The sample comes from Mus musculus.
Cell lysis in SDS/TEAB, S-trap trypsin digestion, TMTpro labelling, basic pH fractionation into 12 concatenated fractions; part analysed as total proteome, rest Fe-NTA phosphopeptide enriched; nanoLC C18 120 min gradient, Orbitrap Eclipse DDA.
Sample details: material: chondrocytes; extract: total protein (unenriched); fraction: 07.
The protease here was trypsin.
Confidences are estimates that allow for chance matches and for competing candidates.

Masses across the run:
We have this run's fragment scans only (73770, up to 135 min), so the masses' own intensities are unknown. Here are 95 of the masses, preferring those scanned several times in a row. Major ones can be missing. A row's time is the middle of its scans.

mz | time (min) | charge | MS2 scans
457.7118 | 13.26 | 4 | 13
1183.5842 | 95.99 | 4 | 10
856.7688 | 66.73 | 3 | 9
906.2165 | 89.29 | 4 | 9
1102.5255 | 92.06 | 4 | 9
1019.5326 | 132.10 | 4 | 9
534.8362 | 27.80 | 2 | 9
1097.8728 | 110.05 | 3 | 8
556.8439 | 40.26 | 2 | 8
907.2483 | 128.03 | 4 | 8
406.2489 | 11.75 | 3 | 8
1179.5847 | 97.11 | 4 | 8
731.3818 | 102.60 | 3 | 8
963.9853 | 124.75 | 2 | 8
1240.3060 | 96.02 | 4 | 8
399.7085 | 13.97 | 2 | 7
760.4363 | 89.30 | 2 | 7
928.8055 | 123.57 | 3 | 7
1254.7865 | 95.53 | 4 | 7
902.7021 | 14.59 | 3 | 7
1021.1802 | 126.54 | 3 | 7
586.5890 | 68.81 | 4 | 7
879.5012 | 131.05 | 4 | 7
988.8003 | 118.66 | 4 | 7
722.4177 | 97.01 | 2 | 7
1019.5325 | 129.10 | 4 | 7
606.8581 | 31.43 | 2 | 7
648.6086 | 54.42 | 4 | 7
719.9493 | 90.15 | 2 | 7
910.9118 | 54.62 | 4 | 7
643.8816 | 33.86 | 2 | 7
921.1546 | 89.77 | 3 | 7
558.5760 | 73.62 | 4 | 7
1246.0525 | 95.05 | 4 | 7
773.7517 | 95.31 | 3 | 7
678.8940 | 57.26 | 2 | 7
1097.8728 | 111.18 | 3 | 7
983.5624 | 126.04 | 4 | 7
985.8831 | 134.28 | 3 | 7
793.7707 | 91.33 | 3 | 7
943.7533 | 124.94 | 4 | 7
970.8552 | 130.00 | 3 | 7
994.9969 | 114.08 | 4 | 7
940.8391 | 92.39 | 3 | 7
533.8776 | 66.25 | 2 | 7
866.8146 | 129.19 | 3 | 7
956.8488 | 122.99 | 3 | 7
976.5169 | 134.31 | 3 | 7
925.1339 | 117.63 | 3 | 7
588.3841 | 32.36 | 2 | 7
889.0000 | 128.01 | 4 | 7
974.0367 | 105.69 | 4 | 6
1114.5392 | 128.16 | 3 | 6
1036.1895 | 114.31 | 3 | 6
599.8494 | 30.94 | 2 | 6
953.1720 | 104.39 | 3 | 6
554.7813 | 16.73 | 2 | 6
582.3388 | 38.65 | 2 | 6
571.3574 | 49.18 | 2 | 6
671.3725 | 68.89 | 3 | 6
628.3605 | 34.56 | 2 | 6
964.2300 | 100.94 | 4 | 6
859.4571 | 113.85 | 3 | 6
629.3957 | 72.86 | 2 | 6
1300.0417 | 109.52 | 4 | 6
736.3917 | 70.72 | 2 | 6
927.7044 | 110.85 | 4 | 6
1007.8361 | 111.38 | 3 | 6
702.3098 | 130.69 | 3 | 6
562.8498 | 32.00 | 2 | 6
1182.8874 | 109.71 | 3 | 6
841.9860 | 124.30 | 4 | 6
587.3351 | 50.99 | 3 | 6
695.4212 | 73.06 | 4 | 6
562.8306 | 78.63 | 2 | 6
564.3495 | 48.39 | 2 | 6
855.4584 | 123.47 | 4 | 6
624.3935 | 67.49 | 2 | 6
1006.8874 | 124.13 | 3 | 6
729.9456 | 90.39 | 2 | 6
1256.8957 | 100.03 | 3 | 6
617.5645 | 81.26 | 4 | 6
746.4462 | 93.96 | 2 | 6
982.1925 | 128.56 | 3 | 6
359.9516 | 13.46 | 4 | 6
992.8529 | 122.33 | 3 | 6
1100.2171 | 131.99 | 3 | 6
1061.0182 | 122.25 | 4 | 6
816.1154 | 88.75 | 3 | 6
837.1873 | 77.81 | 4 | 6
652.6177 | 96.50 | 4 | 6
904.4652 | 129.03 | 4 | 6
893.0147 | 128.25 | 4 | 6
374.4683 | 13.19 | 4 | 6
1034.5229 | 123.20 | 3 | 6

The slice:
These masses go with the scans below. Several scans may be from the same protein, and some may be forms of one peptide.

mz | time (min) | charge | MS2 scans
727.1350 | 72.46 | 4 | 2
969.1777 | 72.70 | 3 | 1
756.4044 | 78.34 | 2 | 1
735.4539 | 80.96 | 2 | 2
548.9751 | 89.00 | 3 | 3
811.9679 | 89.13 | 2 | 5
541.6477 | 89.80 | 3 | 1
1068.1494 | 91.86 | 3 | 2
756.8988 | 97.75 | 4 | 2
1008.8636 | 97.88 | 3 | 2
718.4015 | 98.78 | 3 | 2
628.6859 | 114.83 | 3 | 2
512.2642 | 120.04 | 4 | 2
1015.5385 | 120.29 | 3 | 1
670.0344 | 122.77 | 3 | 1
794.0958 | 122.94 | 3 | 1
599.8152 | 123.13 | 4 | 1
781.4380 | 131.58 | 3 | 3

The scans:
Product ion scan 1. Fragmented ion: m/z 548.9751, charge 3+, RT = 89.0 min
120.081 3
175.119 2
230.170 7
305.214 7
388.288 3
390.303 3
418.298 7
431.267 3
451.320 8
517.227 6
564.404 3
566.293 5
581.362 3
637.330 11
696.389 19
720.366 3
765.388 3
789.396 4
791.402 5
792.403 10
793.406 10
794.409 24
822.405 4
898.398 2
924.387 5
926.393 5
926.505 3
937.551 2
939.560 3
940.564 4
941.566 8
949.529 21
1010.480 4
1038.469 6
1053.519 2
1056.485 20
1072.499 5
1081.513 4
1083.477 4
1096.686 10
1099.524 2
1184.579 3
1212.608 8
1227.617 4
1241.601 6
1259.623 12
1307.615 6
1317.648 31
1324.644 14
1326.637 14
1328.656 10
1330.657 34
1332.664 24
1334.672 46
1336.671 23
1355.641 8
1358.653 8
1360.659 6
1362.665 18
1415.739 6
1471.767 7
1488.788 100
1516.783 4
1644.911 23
Fragment assignments: 451.320 y1 +K[TMTpro]; 564.404 y2 +L; 949.529 y5 +AYE[Cation:Na]; 1227.617 y7 +YD; 418.298 b1 +[TMTpro]-L; 581.362 b2 +Y; 696.389 b3 +D; 1081.513 b6 +AYE[Cation:Na]; 390.303 a1; 1053.519 a6; 1644.911 prec; 305.214 whole tag
Putative peptide: [TMTpro]-LYDAYELK[TMTpro] with a sodium ion in place of a proton (+21.982 Da); the site is not settled
Probability correct: 0.40

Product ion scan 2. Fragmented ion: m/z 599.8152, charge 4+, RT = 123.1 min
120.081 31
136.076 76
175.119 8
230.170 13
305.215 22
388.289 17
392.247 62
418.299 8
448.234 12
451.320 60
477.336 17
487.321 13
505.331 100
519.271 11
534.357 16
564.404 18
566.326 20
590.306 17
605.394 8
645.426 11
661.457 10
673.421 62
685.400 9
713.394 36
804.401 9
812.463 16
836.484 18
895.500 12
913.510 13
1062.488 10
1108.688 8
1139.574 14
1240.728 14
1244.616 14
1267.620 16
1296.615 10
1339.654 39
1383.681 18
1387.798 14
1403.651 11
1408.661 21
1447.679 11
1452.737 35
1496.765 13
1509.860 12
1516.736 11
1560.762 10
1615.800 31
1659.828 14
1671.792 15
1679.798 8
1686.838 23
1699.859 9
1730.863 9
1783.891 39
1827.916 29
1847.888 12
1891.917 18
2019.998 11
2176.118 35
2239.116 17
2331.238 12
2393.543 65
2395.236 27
Fragment assignments: 451.320 y1 +K[TMTpro]; 1447.679 y9; 1560.762 y10 +L; 1891.917 y13 +PAY; 392.247 b1 +[TMTpro]-S; 505.331 b2 +I; 673.421 b4 +PA; 836.484 b5 +Y; 534.357 y2-CH4SO; 605.394 y3-CH4SO; 1383.681 y9-CH4SO; 1496.765 y10-CH4SO; 1659.828 y11-CH4SO; 1730.863 y12-CH4SO; 1827.916 y13-CH4SO; 487.321 b2-H2O; 477.336 a2; 645.426 a4; 136.076 Imm-Y; 305.215 whole tag
Putative peptide: [TMTpro]-SIPAYLAETLYYAM[Oxidation]K[TMTpro] with a calcium ion in place of two protons (+37.947 Da); the site is not settled
Probability correct: 0.40

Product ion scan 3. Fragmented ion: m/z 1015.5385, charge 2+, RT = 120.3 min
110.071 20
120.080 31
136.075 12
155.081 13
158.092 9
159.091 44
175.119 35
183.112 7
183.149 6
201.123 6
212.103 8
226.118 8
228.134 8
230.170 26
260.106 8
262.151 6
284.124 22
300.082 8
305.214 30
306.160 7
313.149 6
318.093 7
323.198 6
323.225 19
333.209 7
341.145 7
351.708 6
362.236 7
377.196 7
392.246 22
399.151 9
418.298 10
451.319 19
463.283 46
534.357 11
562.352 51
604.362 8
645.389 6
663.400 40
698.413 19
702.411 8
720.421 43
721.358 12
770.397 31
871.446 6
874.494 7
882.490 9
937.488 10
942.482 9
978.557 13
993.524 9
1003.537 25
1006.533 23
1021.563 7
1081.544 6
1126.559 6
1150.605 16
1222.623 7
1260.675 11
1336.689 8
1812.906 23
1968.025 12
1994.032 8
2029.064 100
Fragment assignments: 175.119 y1 +R; 262.151 y2 +S; 1260.675 y11; 362.236 b1 +[TMTpro]-G; 770.397 b5; 158.092 y1-NH3; 1006.533 prec-H2O 2+; 305.214 whole tag
Putative peptide: [TMTpro]-GLGTDEDSILNLLTSR + a sodium ion in place of a proton (+21.982 Da) (site open)
Probability correct: 0.40

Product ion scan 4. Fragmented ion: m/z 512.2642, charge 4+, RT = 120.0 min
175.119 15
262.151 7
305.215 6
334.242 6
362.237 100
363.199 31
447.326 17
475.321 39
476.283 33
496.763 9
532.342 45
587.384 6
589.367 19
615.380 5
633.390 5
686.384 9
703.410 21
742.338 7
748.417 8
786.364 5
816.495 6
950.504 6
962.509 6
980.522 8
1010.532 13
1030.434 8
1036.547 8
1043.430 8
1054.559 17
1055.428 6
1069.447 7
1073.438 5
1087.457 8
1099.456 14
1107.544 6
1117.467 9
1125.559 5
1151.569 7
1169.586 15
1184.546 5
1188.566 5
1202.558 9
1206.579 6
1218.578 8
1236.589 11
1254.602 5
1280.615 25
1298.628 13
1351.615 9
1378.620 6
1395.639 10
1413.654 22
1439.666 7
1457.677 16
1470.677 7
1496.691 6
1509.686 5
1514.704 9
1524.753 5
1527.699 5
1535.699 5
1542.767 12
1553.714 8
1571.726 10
Fragment assignments: 175.119 y1 +R; 262.151 y2 +S; 363.199 y3 +T; 476.283 y4 +L; 589.367 y5 +L; 703.410 y6 +N; 816.495 y7 +L; 1169.586 y10 +D[Cation:Ca]SI; 1298.628 y11 +E; 1413.654 y12 +D; 1514.704 y13 +T; 1571.726 y14 +G; 786.364 y14 2+; 362.237 b1 +[TMTpro]-G; 475.321 b2 +L; 532.342 b3 +G; 633.390 b4 +T; 748.417 b5 +D; 1030.434 b7 +ED[Cation:Ca]; 1117.467 b8 +S; 1457.677 b11 +ILN; 686.384 y6-NH3; 1151.569 y10-H2O; 1280.615 y11-H2O; 1395.639 y12-H2O; 1496.691 y13-H2O; 615.380 b4-H2O; 1099.456 b8-H2O; 1439.666 b11-H2O; 334.242 a1; 447.326 a2; 305.215 whole tag
Putative peptide: [TMTpro]-GLGTDEDSILNLLTSR and a calcium ion in place of two protons (+37.947 Da), position not fixed by the fragments
Probability correct: 0.90

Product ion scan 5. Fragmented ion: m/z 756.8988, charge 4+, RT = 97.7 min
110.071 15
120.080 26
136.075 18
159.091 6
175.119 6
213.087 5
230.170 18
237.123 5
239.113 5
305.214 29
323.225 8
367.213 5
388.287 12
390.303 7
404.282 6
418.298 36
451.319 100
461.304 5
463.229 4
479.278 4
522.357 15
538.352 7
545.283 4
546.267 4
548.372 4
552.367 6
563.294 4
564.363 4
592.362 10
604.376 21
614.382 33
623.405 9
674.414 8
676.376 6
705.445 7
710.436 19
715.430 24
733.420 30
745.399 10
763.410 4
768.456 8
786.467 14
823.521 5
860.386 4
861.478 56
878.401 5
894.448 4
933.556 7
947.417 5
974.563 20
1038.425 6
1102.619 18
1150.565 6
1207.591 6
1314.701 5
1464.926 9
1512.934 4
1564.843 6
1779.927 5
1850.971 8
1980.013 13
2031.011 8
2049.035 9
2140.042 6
Fragment assignments: 451.319 y1 +K[TMTpro]; 614.382 y2 +Y; 715.430 y3 +T; 786.467 y4 +A; 418.298 b1 +[TMTpro]-I; 604.376 b2 +W; 733.420 b3 +E; 861.478 b4 +Q; 974.563 b5 +I; 1102.619 b6 +Q; 1314.701 b8 +PD; 1564.843 b10 +LH; 1779.927 b12 +TN; 1850.971 b13 +A; 1980.013 b14 +E; 2140.042 b15 +C[Carbamidomethyl]; 768.456 y4-H2O; 390.303 a1; 213.087 int(PD); 239.113 int(HT); 463.229 int(PDLH); 110.071 Imm-H; 136.075 Imm-Y; 159.091 Imm-W; 305.214 whole tag
Putative peptide: [TMTpro]-IWEQIQPDLHTNAEC[Carbamidomethyl]VATYK[TMTpro]
Probability correct: 0.99

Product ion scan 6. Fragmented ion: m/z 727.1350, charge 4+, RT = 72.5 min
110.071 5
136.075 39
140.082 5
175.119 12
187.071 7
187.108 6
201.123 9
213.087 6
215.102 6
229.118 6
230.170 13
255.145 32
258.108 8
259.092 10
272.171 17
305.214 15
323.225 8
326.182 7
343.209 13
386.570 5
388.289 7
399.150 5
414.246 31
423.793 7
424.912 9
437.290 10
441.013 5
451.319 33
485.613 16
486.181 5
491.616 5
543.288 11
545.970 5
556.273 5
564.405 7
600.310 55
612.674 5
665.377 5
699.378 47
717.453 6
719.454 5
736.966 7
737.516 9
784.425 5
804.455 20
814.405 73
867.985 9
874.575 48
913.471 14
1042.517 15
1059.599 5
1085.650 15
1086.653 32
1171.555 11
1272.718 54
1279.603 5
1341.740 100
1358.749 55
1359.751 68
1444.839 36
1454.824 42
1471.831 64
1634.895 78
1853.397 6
Fragment assignments: 175.119 y1 +R; 272.171 y2 +P; 343.209 y3 +A; 414.246 y4 +A; 543.288 y5 +E; 600.310 y6 +G; 699.378 y7 +V; 814.405 y8 +D; 913.471 y9 +V; 1042.517 y10 +E; 1171.555 y11 +E; 737.516 b1 +[TMTpro]-K[TMTpro]; 874.575 b2 +H; 1086.653 b4 +PD; 386.570 b5 3+ +A; 1272.718 b6 +D; 424.912 b6 3+; 1359.751 b7 +S; 491.616 b8 3+ +L; 545.970 b9 3+ +Y; 867.985 b10 2+ +V; 255.145 y2-NH3; 326.182 y3-NH3; 1341.740 b7-H2O; 1454.824 b8-H2O; 187.071 int(DA); 187.108 int(VD-CO); 201.123 int(SL); 213.087 int(PD); 215.102 int(VD); 229.118 int(VE); 258.108 int(GEA); 259.092 int(EE); 399.150 int(PDAD); 486.181 int(PDADS); 110.071 Imm-H; 136.075 Imm-Y; 305.214 whole tag
Putative peptide: [TMTpro]-K[TMTpro]HPDADSLYVEEVDVGEAAPR
Probability correct: 0.99

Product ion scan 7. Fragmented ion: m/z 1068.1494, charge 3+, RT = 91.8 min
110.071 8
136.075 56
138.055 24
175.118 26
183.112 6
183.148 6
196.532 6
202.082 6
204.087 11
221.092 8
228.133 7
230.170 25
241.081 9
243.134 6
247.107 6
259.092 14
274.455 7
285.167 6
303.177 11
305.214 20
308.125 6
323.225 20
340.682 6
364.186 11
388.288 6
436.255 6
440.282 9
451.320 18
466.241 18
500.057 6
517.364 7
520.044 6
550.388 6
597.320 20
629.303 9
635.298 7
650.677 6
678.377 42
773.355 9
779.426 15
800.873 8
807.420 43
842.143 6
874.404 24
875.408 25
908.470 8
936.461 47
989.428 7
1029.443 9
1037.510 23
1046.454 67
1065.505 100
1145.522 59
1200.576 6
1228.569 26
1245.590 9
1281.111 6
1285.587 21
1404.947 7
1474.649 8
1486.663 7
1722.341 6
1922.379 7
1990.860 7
Fragment assignments: 175.118 y1 +R; 303.177 y2 +Q; 466.241 y3 +Y; 629.303 y4 +Y; 773.355 y6 +SG; 874.404 y7 +T; 989.428 y8 +D; 1046.454 y9 +G; 1145.522 y10 +V; 1474.649 y13 +DDV; 678.377 b3 +[TMTpro]-Q[Ammonia-loss]VY; 807.420 b4 +E; 936.461 b5 +E; 1065.505 b6 +E; 1228.569 b7 +Y; 1285.587 b8 +G; 1486.663 b10 +SN; 285.167 y2-H2O; 779.426 a4; 908.470 a5; 1037.510 a6; 1200.576 a7; 202.082 int(SN); 221.092 int(YG); 228.133 int(NL); 241.081 int(EE-H2O); 243.134 int(LE); 259.092 int(EE); 308.125 int(YGS); 136.075 Imm-Y; 305.214 whole tag; 875.408 y7 isotope
Putative peptide: [TMTpro]-Q[Ammonia-loss]VYEEEYGSNLEDDVVGDTSGYYQR
Probability correct: 0.70

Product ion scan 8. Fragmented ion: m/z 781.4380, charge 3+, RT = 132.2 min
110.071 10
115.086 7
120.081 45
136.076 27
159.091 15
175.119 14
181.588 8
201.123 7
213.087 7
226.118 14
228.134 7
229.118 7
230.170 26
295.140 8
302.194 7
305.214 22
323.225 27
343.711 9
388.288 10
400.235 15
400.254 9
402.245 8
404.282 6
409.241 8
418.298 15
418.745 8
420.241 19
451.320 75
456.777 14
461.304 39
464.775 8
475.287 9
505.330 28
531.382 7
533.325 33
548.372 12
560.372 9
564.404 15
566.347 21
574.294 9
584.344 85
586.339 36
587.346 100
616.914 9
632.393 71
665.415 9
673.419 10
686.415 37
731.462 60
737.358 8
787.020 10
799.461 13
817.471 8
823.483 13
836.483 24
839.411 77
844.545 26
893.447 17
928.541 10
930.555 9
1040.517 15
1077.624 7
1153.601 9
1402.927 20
Fragment assignments: 451.320 y1 +K[TMTpro]; 505.330 b2 +[TMTpro]-SI; 673.419 b4 +PA; 836.483 b5 +Y; 136.076 Imm-Y; 305.214 whole tag
Putative peptide: [TMTpro]-SIPAYLAETLYYAMK[TMTpro]
Probability correct: 0.90

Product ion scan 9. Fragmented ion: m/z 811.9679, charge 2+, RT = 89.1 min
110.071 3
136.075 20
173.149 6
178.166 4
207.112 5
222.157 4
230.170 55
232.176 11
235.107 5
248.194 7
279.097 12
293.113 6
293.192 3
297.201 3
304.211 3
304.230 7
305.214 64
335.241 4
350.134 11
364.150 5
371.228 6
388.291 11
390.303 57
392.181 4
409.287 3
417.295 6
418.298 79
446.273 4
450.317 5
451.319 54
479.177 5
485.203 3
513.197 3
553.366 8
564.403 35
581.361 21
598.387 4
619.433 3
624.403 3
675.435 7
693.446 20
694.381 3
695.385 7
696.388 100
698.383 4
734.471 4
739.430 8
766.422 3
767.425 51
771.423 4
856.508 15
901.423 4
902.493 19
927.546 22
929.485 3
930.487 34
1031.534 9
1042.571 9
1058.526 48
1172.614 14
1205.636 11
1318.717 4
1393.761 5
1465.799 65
Fragment assignments: 451.319 y1 +K[TMTpro]; 564.403 y2 +L; 693.446 y3 +E; 856.508 y4 +Y; 927.546 y5 +A; 1042.571 y6 +D; 1205.636 y7 +Y; 418.298 b1 +[TMTpro]-L; 581.361 b2 +Y; 696.388 b3 +D; 767.425 b4 +A; 930.487 b5 +Y; 1172.614 b7 +EL; 675.435 y3-H2O; 390.303 a1; 553.366 a2; 739.430 a4; 902.493 a5; 207.112 int(AY-CO); 235.107 int(AY); 279.097 int(YD); 293.113 int(YE); 350.134 int(YDA); 364.150 int(AYE); 479.177 int(DAYE); 513.197 int(YDAY); 136.075 Imm-Y; 305.214 whole tag
Putative peptide: [TMTpro]-LYDAYELK[TMTpro]
Probability correct: 0.99

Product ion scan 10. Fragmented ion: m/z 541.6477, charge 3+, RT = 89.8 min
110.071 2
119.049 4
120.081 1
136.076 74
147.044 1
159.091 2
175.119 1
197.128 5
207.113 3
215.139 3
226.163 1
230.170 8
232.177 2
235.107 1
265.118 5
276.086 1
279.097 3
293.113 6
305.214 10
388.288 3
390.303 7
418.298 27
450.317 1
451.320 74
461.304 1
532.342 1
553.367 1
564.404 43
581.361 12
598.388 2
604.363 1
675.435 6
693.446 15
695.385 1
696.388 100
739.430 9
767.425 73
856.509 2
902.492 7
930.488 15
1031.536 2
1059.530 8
The same neutral mass as scan 9, at another charge. Shared peaks include that scan's b2, b3, b4, b5, y1, y2, y3 and y4.
Fragment assignments: 451.320 y1 +K[TMTpro]; 226.163 y1 2+; 564.404 y2 +L; 693.446 y3 +E; 856.509 y4 +Y; 418.298 b1 +[TMTpro]-L; 581.361 b2 +Y; 696.388 b3 +D; 767.425 b4 +A; 930.488 b5 +Y; 1059.530 b6 +E; 675.435 y3-H2O; 390.303 a1; 553.367 a2; 739.430 a4; 902.492 a5; 1031.536 a6; 207.113 int(AY-CO); 235.107 int(AY); 265.118 int(YE-CO); 279.097 int(YD); 293.113 int(YE); 136.076 Imm-Y; 305.214 whole tag
Putative peptide: [TMTpro]-LYDAYELK[TMTpro]
Probability correct: 0.99

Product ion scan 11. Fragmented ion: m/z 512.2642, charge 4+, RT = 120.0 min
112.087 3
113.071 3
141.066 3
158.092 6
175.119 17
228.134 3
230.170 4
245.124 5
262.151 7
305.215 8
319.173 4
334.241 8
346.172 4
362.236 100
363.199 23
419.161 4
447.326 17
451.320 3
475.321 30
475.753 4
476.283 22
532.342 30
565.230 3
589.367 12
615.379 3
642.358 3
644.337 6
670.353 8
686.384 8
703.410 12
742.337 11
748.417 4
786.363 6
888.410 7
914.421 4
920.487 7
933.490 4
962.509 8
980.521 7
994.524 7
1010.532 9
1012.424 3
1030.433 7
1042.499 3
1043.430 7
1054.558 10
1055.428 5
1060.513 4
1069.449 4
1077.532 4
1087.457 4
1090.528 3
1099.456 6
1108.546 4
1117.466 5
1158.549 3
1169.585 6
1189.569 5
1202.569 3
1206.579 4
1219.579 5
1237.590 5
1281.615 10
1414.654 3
Same precursor as scan 4 and at about the same time. Recurring here: that scan's y1, y2, y3, y4, y5, y6, y10 and y14 2+.
Fragment assignments: 175.119 y1 +R; 262.151 y2 +S; 363.199 y3 +T; 476.283 y4 +L; 589.367 y5 +L; 703.410 y6 +N; 1169.585 y10; 786.363 y14 2+; 362.236 b1 +[TMTpro]-G; 475.321 b2 +L; 532.342 b3 +G; 748.417 b5 +TD; 1030.433 b7 +ED[Cation:Ca]; 1117.466 b8 +S; 158.092 y1-NH3; 245.124 y2-NH3; 346.172 y3-NH3; 686.384 y6-NH3; 615.379 b4-H2O; 1012.424 b7-H2O; 1099.456 b8-H2O; 334.241 a1; 447.326 a2; 228.134 int(LN); 112.087 Imm-R-NH3; 305.215 whole tag
Putative peptide: [TMTpro]-GLGTDEDSILNLLTSR, carrying a calcium ion in place of two protons (+37.947 Da) at an undetermined site
Probability correct: 0.90

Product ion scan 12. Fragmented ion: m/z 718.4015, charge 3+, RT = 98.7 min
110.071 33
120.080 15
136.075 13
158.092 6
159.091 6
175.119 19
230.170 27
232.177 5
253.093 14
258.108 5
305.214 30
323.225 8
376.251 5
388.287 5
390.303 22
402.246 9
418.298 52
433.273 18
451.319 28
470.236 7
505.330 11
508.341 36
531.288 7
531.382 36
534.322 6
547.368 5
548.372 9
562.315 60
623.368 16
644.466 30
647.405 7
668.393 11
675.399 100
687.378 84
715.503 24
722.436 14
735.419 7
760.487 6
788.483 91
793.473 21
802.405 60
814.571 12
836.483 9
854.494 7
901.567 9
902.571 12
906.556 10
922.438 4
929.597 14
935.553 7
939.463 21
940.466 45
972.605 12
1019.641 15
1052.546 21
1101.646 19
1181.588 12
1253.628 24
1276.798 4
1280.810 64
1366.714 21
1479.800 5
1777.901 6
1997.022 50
Fragment assignments: 175.119 y1 +R; 402.246 y3 +QV; 531.288 y4 +E; 687.378 y6 +GV; 802.405 y7 +N[Deamidated]; 939.463 y8 +H; 470.236 y8 2+; 1052.546 y9 +I; 1181.588 y10 +E; 433.273 b1 +[TMTpro]-Q; 562.315 b2 +E; 675.399 b3 +L; 788.483 b4 +I; 901.567 b5 +L; 972.605 b6 +A; 1101.646 b7 +E; 158.092 y1-NH3; 922.438 y8-NH3; 534.322 a2; 647.405 a3; 760.487 a4; 253.093 int(HN[Deamidated]); 258.108 int(EQ); 110.071 Imm-H; 305.214 whole tag
Putative peptide: [TMTpro]-QELILAEIHN[Deamidated]GVEQVR
Probability correct: 0.99

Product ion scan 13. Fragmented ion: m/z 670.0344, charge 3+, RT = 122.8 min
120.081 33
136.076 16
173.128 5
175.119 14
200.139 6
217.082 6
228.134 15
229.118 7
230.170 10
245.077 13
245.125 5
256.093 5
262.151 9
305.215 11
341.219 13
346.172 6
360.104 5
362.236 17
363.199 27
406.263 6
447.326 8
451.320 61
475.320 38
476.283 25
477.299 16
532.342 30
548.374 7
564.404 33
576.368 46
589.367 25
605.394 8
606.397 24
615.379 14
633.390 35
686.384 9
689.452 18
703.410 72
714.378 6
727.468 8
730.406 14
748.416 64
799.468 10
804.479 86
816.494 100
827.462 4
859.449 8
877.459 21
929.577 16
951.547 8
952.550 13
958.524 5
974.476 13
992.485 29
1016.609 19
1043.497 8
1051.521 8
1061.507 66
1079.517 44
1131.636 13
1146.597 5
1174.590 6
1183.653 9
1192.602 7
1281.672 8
Compared with scan 4, the neutral mass is about 37.95 Da lighter. The peaks in common include that scan's b5, y1, y2, y3, y4, y5, y6 and y7. Shifted by that mass: scan 4's b7 to 992.485, b8 to 1079.517, y10 to 1131.636.
Fragment assignments: 175.119 y1 +R; 262.151 y2 +S; 363.199 y3 +T; 476.283 y4 +L; 589.367 y5 +L; 703.410 y6 +N; 816.494 y7 +L; 929.577 y8 +I; 1016.609 y9 +S; 1131.636 y10 +D; 362.236 b1 +[TMTpro]-G; 475.320 b2 +L; 532.342 b3 +G; 633.390 b4 +T; 748.416 b5 +D; 877.459 b6 +E; 992.485 b7 +D; 1079.517 b8 +S; 1192.602 b9 +I; 245.125 y2-NH3; 346.172 y3-NH3; 686.384 y6-NH3; 799.468 y7-NH3; 615.379 b4-H2O; 730.406 b5-H2O; 859.449 b6-H2O; 974.476 b7-H2O; 1061.507 b8-H2O; 1174.590 b9-H2O; 447.326 a2; 605.394 a4; 1051.521 a8; 200.139 int(LN-CO); 217.082 int(TD); 228.134 int(LN); 245.077 int(DE); 341.219 int(ILN); 360.104 int(DED); 305.215 whole tag
Putative peptide: [TMTpro]-GLGTDEDSILNLLTSR
Probability correct: 0.99
Further peaks fit a co-eluting peptide: [TMTpro]-TAVLDFVDDYLK[TMTpro], charge 3, m/z 669.71; its peaks: 451.320 y1; 477.299 b2; 564.404 y2; 576.368 b3; 689.452 b4; 727.468 y3; 804.479 b5; 951.547 b6

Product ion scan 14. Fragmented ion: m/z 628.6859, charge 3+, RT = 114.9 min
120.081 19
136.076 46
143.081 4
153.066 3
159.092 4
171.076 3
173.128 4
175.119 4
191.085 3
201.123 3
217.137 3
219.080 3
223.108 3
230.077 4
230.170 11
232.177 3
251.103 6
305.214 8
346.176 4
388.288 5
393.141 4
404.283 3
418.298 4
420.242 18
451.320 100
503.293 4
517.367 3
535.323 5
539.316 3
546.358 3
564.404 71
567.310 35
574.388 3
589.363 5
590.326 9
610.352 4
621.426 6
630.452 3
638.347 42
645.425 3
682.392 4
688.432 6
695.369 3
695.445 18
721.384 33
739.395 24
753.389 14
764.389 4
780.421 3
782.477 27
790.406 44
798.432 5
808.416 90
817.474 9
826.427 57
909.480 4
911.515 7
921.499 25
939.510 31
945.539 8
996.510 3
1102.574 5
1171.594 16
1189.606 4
Fragment assignments: 451.320 y1 +K[TMTpro]; 564.404 y2 +I; 695.445 y3 +M; 782.477 y4 +S; 945.539 y5 +Y; 420.242 b1 +[TMTpro]-N[Deamidated]; 567.310 b2 +F; 638.347 b3 +A; 739.395 b4 +T; 826.427 b5 +S; 939.510 b6 +L; 1102.574 b7 +Y; 1189.606 b8 +S; 721.384 b4-H2O; 808.416 b5-H2O; 921.499 b6-H2O; 1171.594 b8-H2O; 539.316 a2; 610.352 a3; 798.432 a5; 911.515 a6; 173.128 int(SL-CO); 191.085 int(SM-CO); 201.123 int(SL); 219.080 int(SM); 223.108 int(YS-CO); 251.103 int(YS); 120.081 Imm-F; 136.076 Imm-Y; 305.214 whole tag
Putative peptide: [TMTpro]-N[Deamidated]FATSLYSMIK[TMTpro]
Probability correct: 0.99

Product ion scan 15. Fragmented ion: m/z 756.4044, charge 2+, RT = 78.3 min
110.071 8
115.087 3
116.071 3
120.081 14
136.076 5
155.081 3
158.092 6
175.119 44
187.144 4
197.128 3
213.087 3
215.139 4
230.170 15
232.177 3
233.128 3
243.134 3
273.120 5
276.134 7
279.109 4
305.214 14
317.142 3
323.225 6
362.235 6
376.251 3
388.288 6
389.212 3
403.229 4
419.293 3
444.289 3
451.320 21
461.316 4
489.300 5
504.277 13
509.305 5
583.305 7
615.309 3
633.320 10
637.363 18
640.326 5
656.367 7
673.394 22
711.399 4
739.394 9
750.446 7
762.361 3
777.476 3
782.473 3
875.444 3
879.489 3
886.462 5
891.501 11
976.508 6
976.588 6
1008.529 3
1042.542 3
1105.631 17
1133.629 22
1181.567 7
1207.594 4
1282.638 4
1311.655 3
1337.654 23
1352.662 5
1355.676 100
Fragment assignments: 175.119 y1 +R; 403.229 y3 +ID; 504.277 y4 +T; 633.320 y5 +E; 762.361 y6 +E; 875.444 y7 +I; 362.235 b1 +[TMTpro]-G; 509.305 b2 +F; 637.363 b3 +Q; 750.446 b4 +I; 879.489 b5 +E; 1008.529 b6 +E; 158.092 y1-NH3; 273.120 y2-NH3; 615.309 y5-H2O; 120.081 Imm-F; 305.214 whole tag
Putative peptide: [TMTpro]-GFQIEETIDR
Probability correct: 0.99

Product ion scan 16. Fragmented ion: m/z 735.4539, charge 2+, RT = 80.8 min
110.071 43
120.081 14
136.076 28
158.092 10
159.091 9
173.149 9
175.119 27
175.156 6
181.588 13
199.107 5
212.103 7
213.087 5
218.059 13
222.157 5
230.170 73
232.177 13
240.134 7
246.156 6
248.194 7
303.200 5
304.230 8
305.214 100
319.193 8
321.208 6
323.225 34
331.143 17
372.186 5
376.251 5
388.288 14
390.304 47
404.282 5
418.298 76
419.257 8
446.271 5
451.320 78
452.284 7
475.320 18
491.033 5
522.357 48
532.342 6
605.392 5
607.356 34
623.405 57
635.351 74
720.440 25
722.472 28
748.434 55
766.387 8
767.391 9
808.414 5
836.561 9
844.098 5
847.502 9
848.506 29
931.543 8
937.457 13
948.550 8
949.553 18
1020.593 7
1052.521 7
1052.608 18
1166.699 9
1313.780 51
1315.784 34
Fragment assignments: 451.320 y1 +K[TMTpro]; 522.357 y2 +A; 623.405 y3 +T; 722.472 y4 +V; 1052.608 y7 +GC[Carbamidomethyl]I; 418.298 b1 +[TMTpro]-I; 475.320 b2 +G; 635.351 b3 +C[Carbamidomethyl]; 748.434 b4 +I; 847.502 b5 +V; 948.550 b6 +T; 605.392 y3-H2O; 390.304 a1; 607.356 a3; 720.440 a4; 218.059 int(GC[Carbamidomethyl]); 331.143 int(GC[Carbamidomethyl]I); 305.214 whole tag
Putative peptide: [TMTpro]-IGC[Carbamidomethyl]IVTAK[TMTpro]
Probability correct: 0.99

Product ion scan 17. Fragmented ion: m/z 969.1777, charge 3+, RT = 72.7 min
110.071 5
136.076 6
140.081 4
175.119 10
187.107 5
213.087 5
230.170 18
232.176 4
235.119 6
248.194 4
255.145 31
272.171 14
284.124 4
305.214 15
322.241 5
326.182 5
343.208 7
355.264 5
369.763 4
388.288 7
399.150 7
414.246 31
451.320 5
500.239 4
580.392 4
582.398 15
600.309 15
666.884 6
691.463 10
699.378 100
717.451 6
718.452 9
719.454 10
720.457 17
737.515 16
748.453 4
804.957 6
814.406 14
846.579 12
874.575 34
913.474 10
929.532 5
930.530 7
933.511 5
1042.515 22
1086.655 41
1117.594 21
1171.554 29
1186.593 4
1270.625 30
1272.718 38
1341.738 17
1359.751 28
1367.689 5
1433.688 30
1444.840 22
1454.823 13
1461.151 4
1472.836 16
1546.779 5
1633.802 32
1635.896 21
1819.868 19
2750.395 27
Same neutral mass as scan 6, in a different charge state and at about the same time. Shared peaks include scan 6's y3, y4, y6, y7, y8, y9, y10 and y11.
Fragment assignments: 175.119 y1 +R; 272.171 y2 +P; 343.208 y3 +A; 414.246 y4 +A; 600.309 y6 +GE; 699.378 y7 +V; 814.406 y8 +D; 913.474 y9 +V; 1042.515 y10 +E; 1171.554 y11 +E; 1270.625 y12 +V; 1433.688 y13 +Y; 1546.779 y14 +L; 1633.802 y15 +S; 1819.868 y17 +AD; 737.515 b1 +[TMTpro]-K[TMTpro]; 874.575 b2 +H; 1086.655 b4 +PD; 1272.718 b6 +AD; 1359.751 b7 +S; 1472.836 b8 +L; 1635.896 b9 +Y; 255.145 y2-NH3; 326.182 y3-NH3; 1341.738 b7-H2O; 1454.823 b8-H2O; 846.579 a2; 1444.840 a8; 213.087 int(PD); 235.119 int(HP); 284.124 int(PDA); 399.150 int(PDAD); 110.071 Imm-H; 136.076 Imm-Y; 305.214 whole tag
Putative peptide: [TMTpro]-K[TMTpro]HPDADSLYVEEVDVGEAAPR
Probability correct: 0.99

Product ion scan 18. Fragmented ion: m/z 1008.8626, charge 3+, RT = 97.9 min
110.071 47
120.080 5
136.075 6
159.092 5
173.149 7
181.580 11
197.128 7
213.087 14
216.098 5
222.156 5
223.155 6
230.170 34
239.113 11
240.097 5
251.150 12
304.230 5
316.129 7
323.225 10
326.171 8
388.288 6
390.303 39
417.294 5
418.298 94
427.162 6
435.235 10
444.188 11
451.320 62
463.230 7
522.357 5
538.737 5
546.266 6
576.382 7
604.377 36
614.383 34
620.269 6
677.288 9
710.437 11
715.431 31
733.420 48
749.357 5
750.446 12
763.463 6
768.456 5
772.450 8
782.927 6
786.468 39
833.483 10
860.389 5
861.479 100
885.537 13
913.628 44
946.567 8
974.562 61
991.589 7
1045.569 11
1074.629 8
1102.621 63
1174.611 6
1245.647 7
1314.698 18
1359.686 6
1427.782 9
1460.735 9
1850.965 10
Same neutral mass as scan 5, in a different charge state and at about the same time. Recurring here: that scan's b5, b6, b8, b13, y1, y2, y3 and y4.
Fragment assignments: 451.320 y1 +K[TMTpro]; 614.383 y2 +Y; 715.431 y3 +T; 786.468 y4 +A; 885.537 y5 +V; 1045.569 y6 +C[Carbamidomethyl]; 1174.611 y7 +E; 1245.647 y8 +A; 1359.686 y9 +N; 1460.735 y10 +T; 418.298 b1 +[TMTpro]-I; 604.377 b2 +W; 733.420 b3 +E; 861.479 b4 +Q; 974.562 b5 +I; 1102.621 b6 +Q; 1314.698 b8 +PD; 1427.782 b9 +L; 782.927 b10 2+ +H; 1850.965 b13 +TNA; 768.456 y4-H2O; 390.303 a1; 576.382 a2; 833.483 a4; 946.567 a5; 1074.629 a6; 213.087 int(PD); 216.098 int(TN); 223.155 int(LH-CO); 239.113 int(HT); 251.150 int(LH); 316.129 int(WE); 326.171 int(PDL); 444.188 int(WEQ); 463.230 int(PDLH); 110.071 Imm-H; 136.075 Imm-Y; 159.092 Imm-W
Putative peptide: [TMTpro]-IWEQIQPDLHTNAEC[Carbamidomethyl]VATYK[TMTpro]
Probability correct: 0.99

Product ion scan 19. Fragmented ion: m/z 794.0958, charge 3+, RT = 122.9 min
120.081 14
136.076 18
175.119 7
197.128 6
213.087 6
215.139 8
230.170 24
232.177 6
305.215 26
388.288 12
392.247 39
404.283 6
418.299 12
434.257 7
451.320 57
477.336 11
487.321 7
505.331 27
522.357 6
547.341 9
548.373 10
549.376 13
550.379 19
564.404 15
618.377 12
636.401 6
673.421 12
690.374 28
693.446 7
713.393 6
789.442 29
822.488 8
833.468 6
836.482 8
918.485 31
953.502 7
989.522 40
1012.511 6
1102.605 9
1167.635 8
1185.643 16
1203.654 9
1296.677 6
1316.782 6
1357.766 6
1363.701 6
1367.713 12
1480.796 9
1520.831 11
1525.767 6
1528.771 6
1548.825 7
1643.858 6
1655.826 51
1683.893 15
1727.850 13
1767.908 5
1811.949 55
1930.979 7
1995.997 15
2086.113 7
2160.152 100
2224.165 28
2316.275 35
Fragment assignments: 451.320 y1 +K[TMTpro]; 392.247 b1 +[TMTpro]-S; 505.331 b2 +I; 673.421 b4 +PA; 836.482 b5 +Y; 1548.825 b11; 1296.677 y8-CH4SO; 1367.713 y9-CH4SO; 1480.796 y10-CH4SO; 1643.858 y11-CH4SO; 1811.949 y13-CH4SO; 487.321 b2-H2O; 477.336 a2; 1520.831 a11; 136.076 Imm-Y; 305.215 whole tag
Putative peptide: [TMTpro]-SIPAYLAETLYYAM[Oxidation]K[TMTpro] with a sodium ion in place of a proton (+21.982 Da); the site is not settled
Probability correct: 0.40

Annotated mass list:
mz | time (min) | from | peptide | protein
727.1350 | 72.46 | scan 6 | [TMTpro]-K[TMTpro]HPDADSLYVEEVDVGEAAPR | Aimp1
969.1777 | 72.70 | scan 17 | [TMTpro]-K[TMTpro]HPDADSLYVEEVDVGEAAPR | Aimp1
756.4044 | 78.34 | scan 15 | [TMTpro]-GFQIEETIDR | Anxa5
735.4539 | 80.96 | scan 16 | [TMTpro]-IGC[Carbamidomethyl]IVTAK[TMTpro] | Aimp1
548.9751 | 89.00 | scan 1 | [TMTpro]-LYDAYELK[TMTpro] and a sodium ion in place of a proton (+21.982 Da), position not fixed by the fragments (only a guess) | Anxa5, if the peptide is right
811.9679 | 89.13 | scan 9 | [TMTpro]-LYDAYELK[TMTpro] | Anxa5
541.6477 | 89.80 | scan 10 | [TMTpro]-LYDAYELK[TMTpro] | Anxa5
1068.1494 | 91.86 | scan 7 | [TMTpro]-Q[Ammonia-loss]VYEEEYGSNLEDDVVGDTSGYYQR (uncertain) | Anxa5, if the peptide is right
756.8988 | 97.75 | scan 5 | [TMTpro]-IWEQIQPDLHTNAEC[Carbamidomethyl]VATYK[TMTpro] | Aimp1
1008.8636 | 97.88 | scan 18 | [TMTpro]-IWEQIQPDLHTNAEC[Carbamidomethyl]VATYK[TMTpro] | Aimp1
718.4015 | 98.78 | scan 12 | [TMTpro]-QELILAEIHN[Deamidated]GVEQVR | Aimp1
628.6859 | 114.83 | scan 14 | [TMTpro]-N[Deamidated]FATSLYSMIK[TMTpro] | Anxa5
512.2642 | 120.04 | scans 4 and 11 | [TMTpro]-GLGTDEDSILNLLTSR and a calcium ion in place of two protons (+37.947 Da), position not fixed by the fragments | Anxa5
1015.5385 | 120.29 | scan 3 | [TMTpro]-GLGTDEDSILNLLTSR + a sodium ion in place of a proton (+21.982 Da) (site open) (only a guess) | Anxa5, if the peptide is right
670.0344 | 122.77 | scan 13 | [TMTpro]-GLGTDEDSILNLLTSR | Anxa5
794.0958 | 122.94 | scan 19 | [TMTpro]-SIPAYLAETLYYAM[Oxidation]K[TMTpro] with a sodium ion in place of a proton (+21.982 Da) (unlocalised) (only a guess) | Anxa5, if the peptide is right
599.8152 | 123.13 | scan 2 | [TMTpro]-SIPAYLAETLYYAM[Oxidation]K[TMTpro] plus a calcium ion in place of two protons (+37.947 Da), site not determined (only a guess) | Anxa5, if the peptide is right
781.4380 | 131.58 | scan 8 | [TMTpro]-SIPAYLAETLYYAMK[TMTpro] | Anxa5

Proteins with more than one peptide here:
- Scans 4, 8, 9, 10, 11, 13, 14 and 15: 5 peptides of Annexin A5 (Anxa5, P48036). These scans cover residues 28-43, 88-95, 216-225, 244-258 and 289-299 of its 319 residues. Scans 1, 2, 3, 7 and 19 may belong here too.
- Scans 5, 6, 12, 16, 17 and 18: 4 peptides of Aminoacyl tRNA synthase complex-interacting multifunctional protein 1 (Aimp1, P31230). These scans cover residues 64-79, 157-185 and 268-287 of its 310 residues.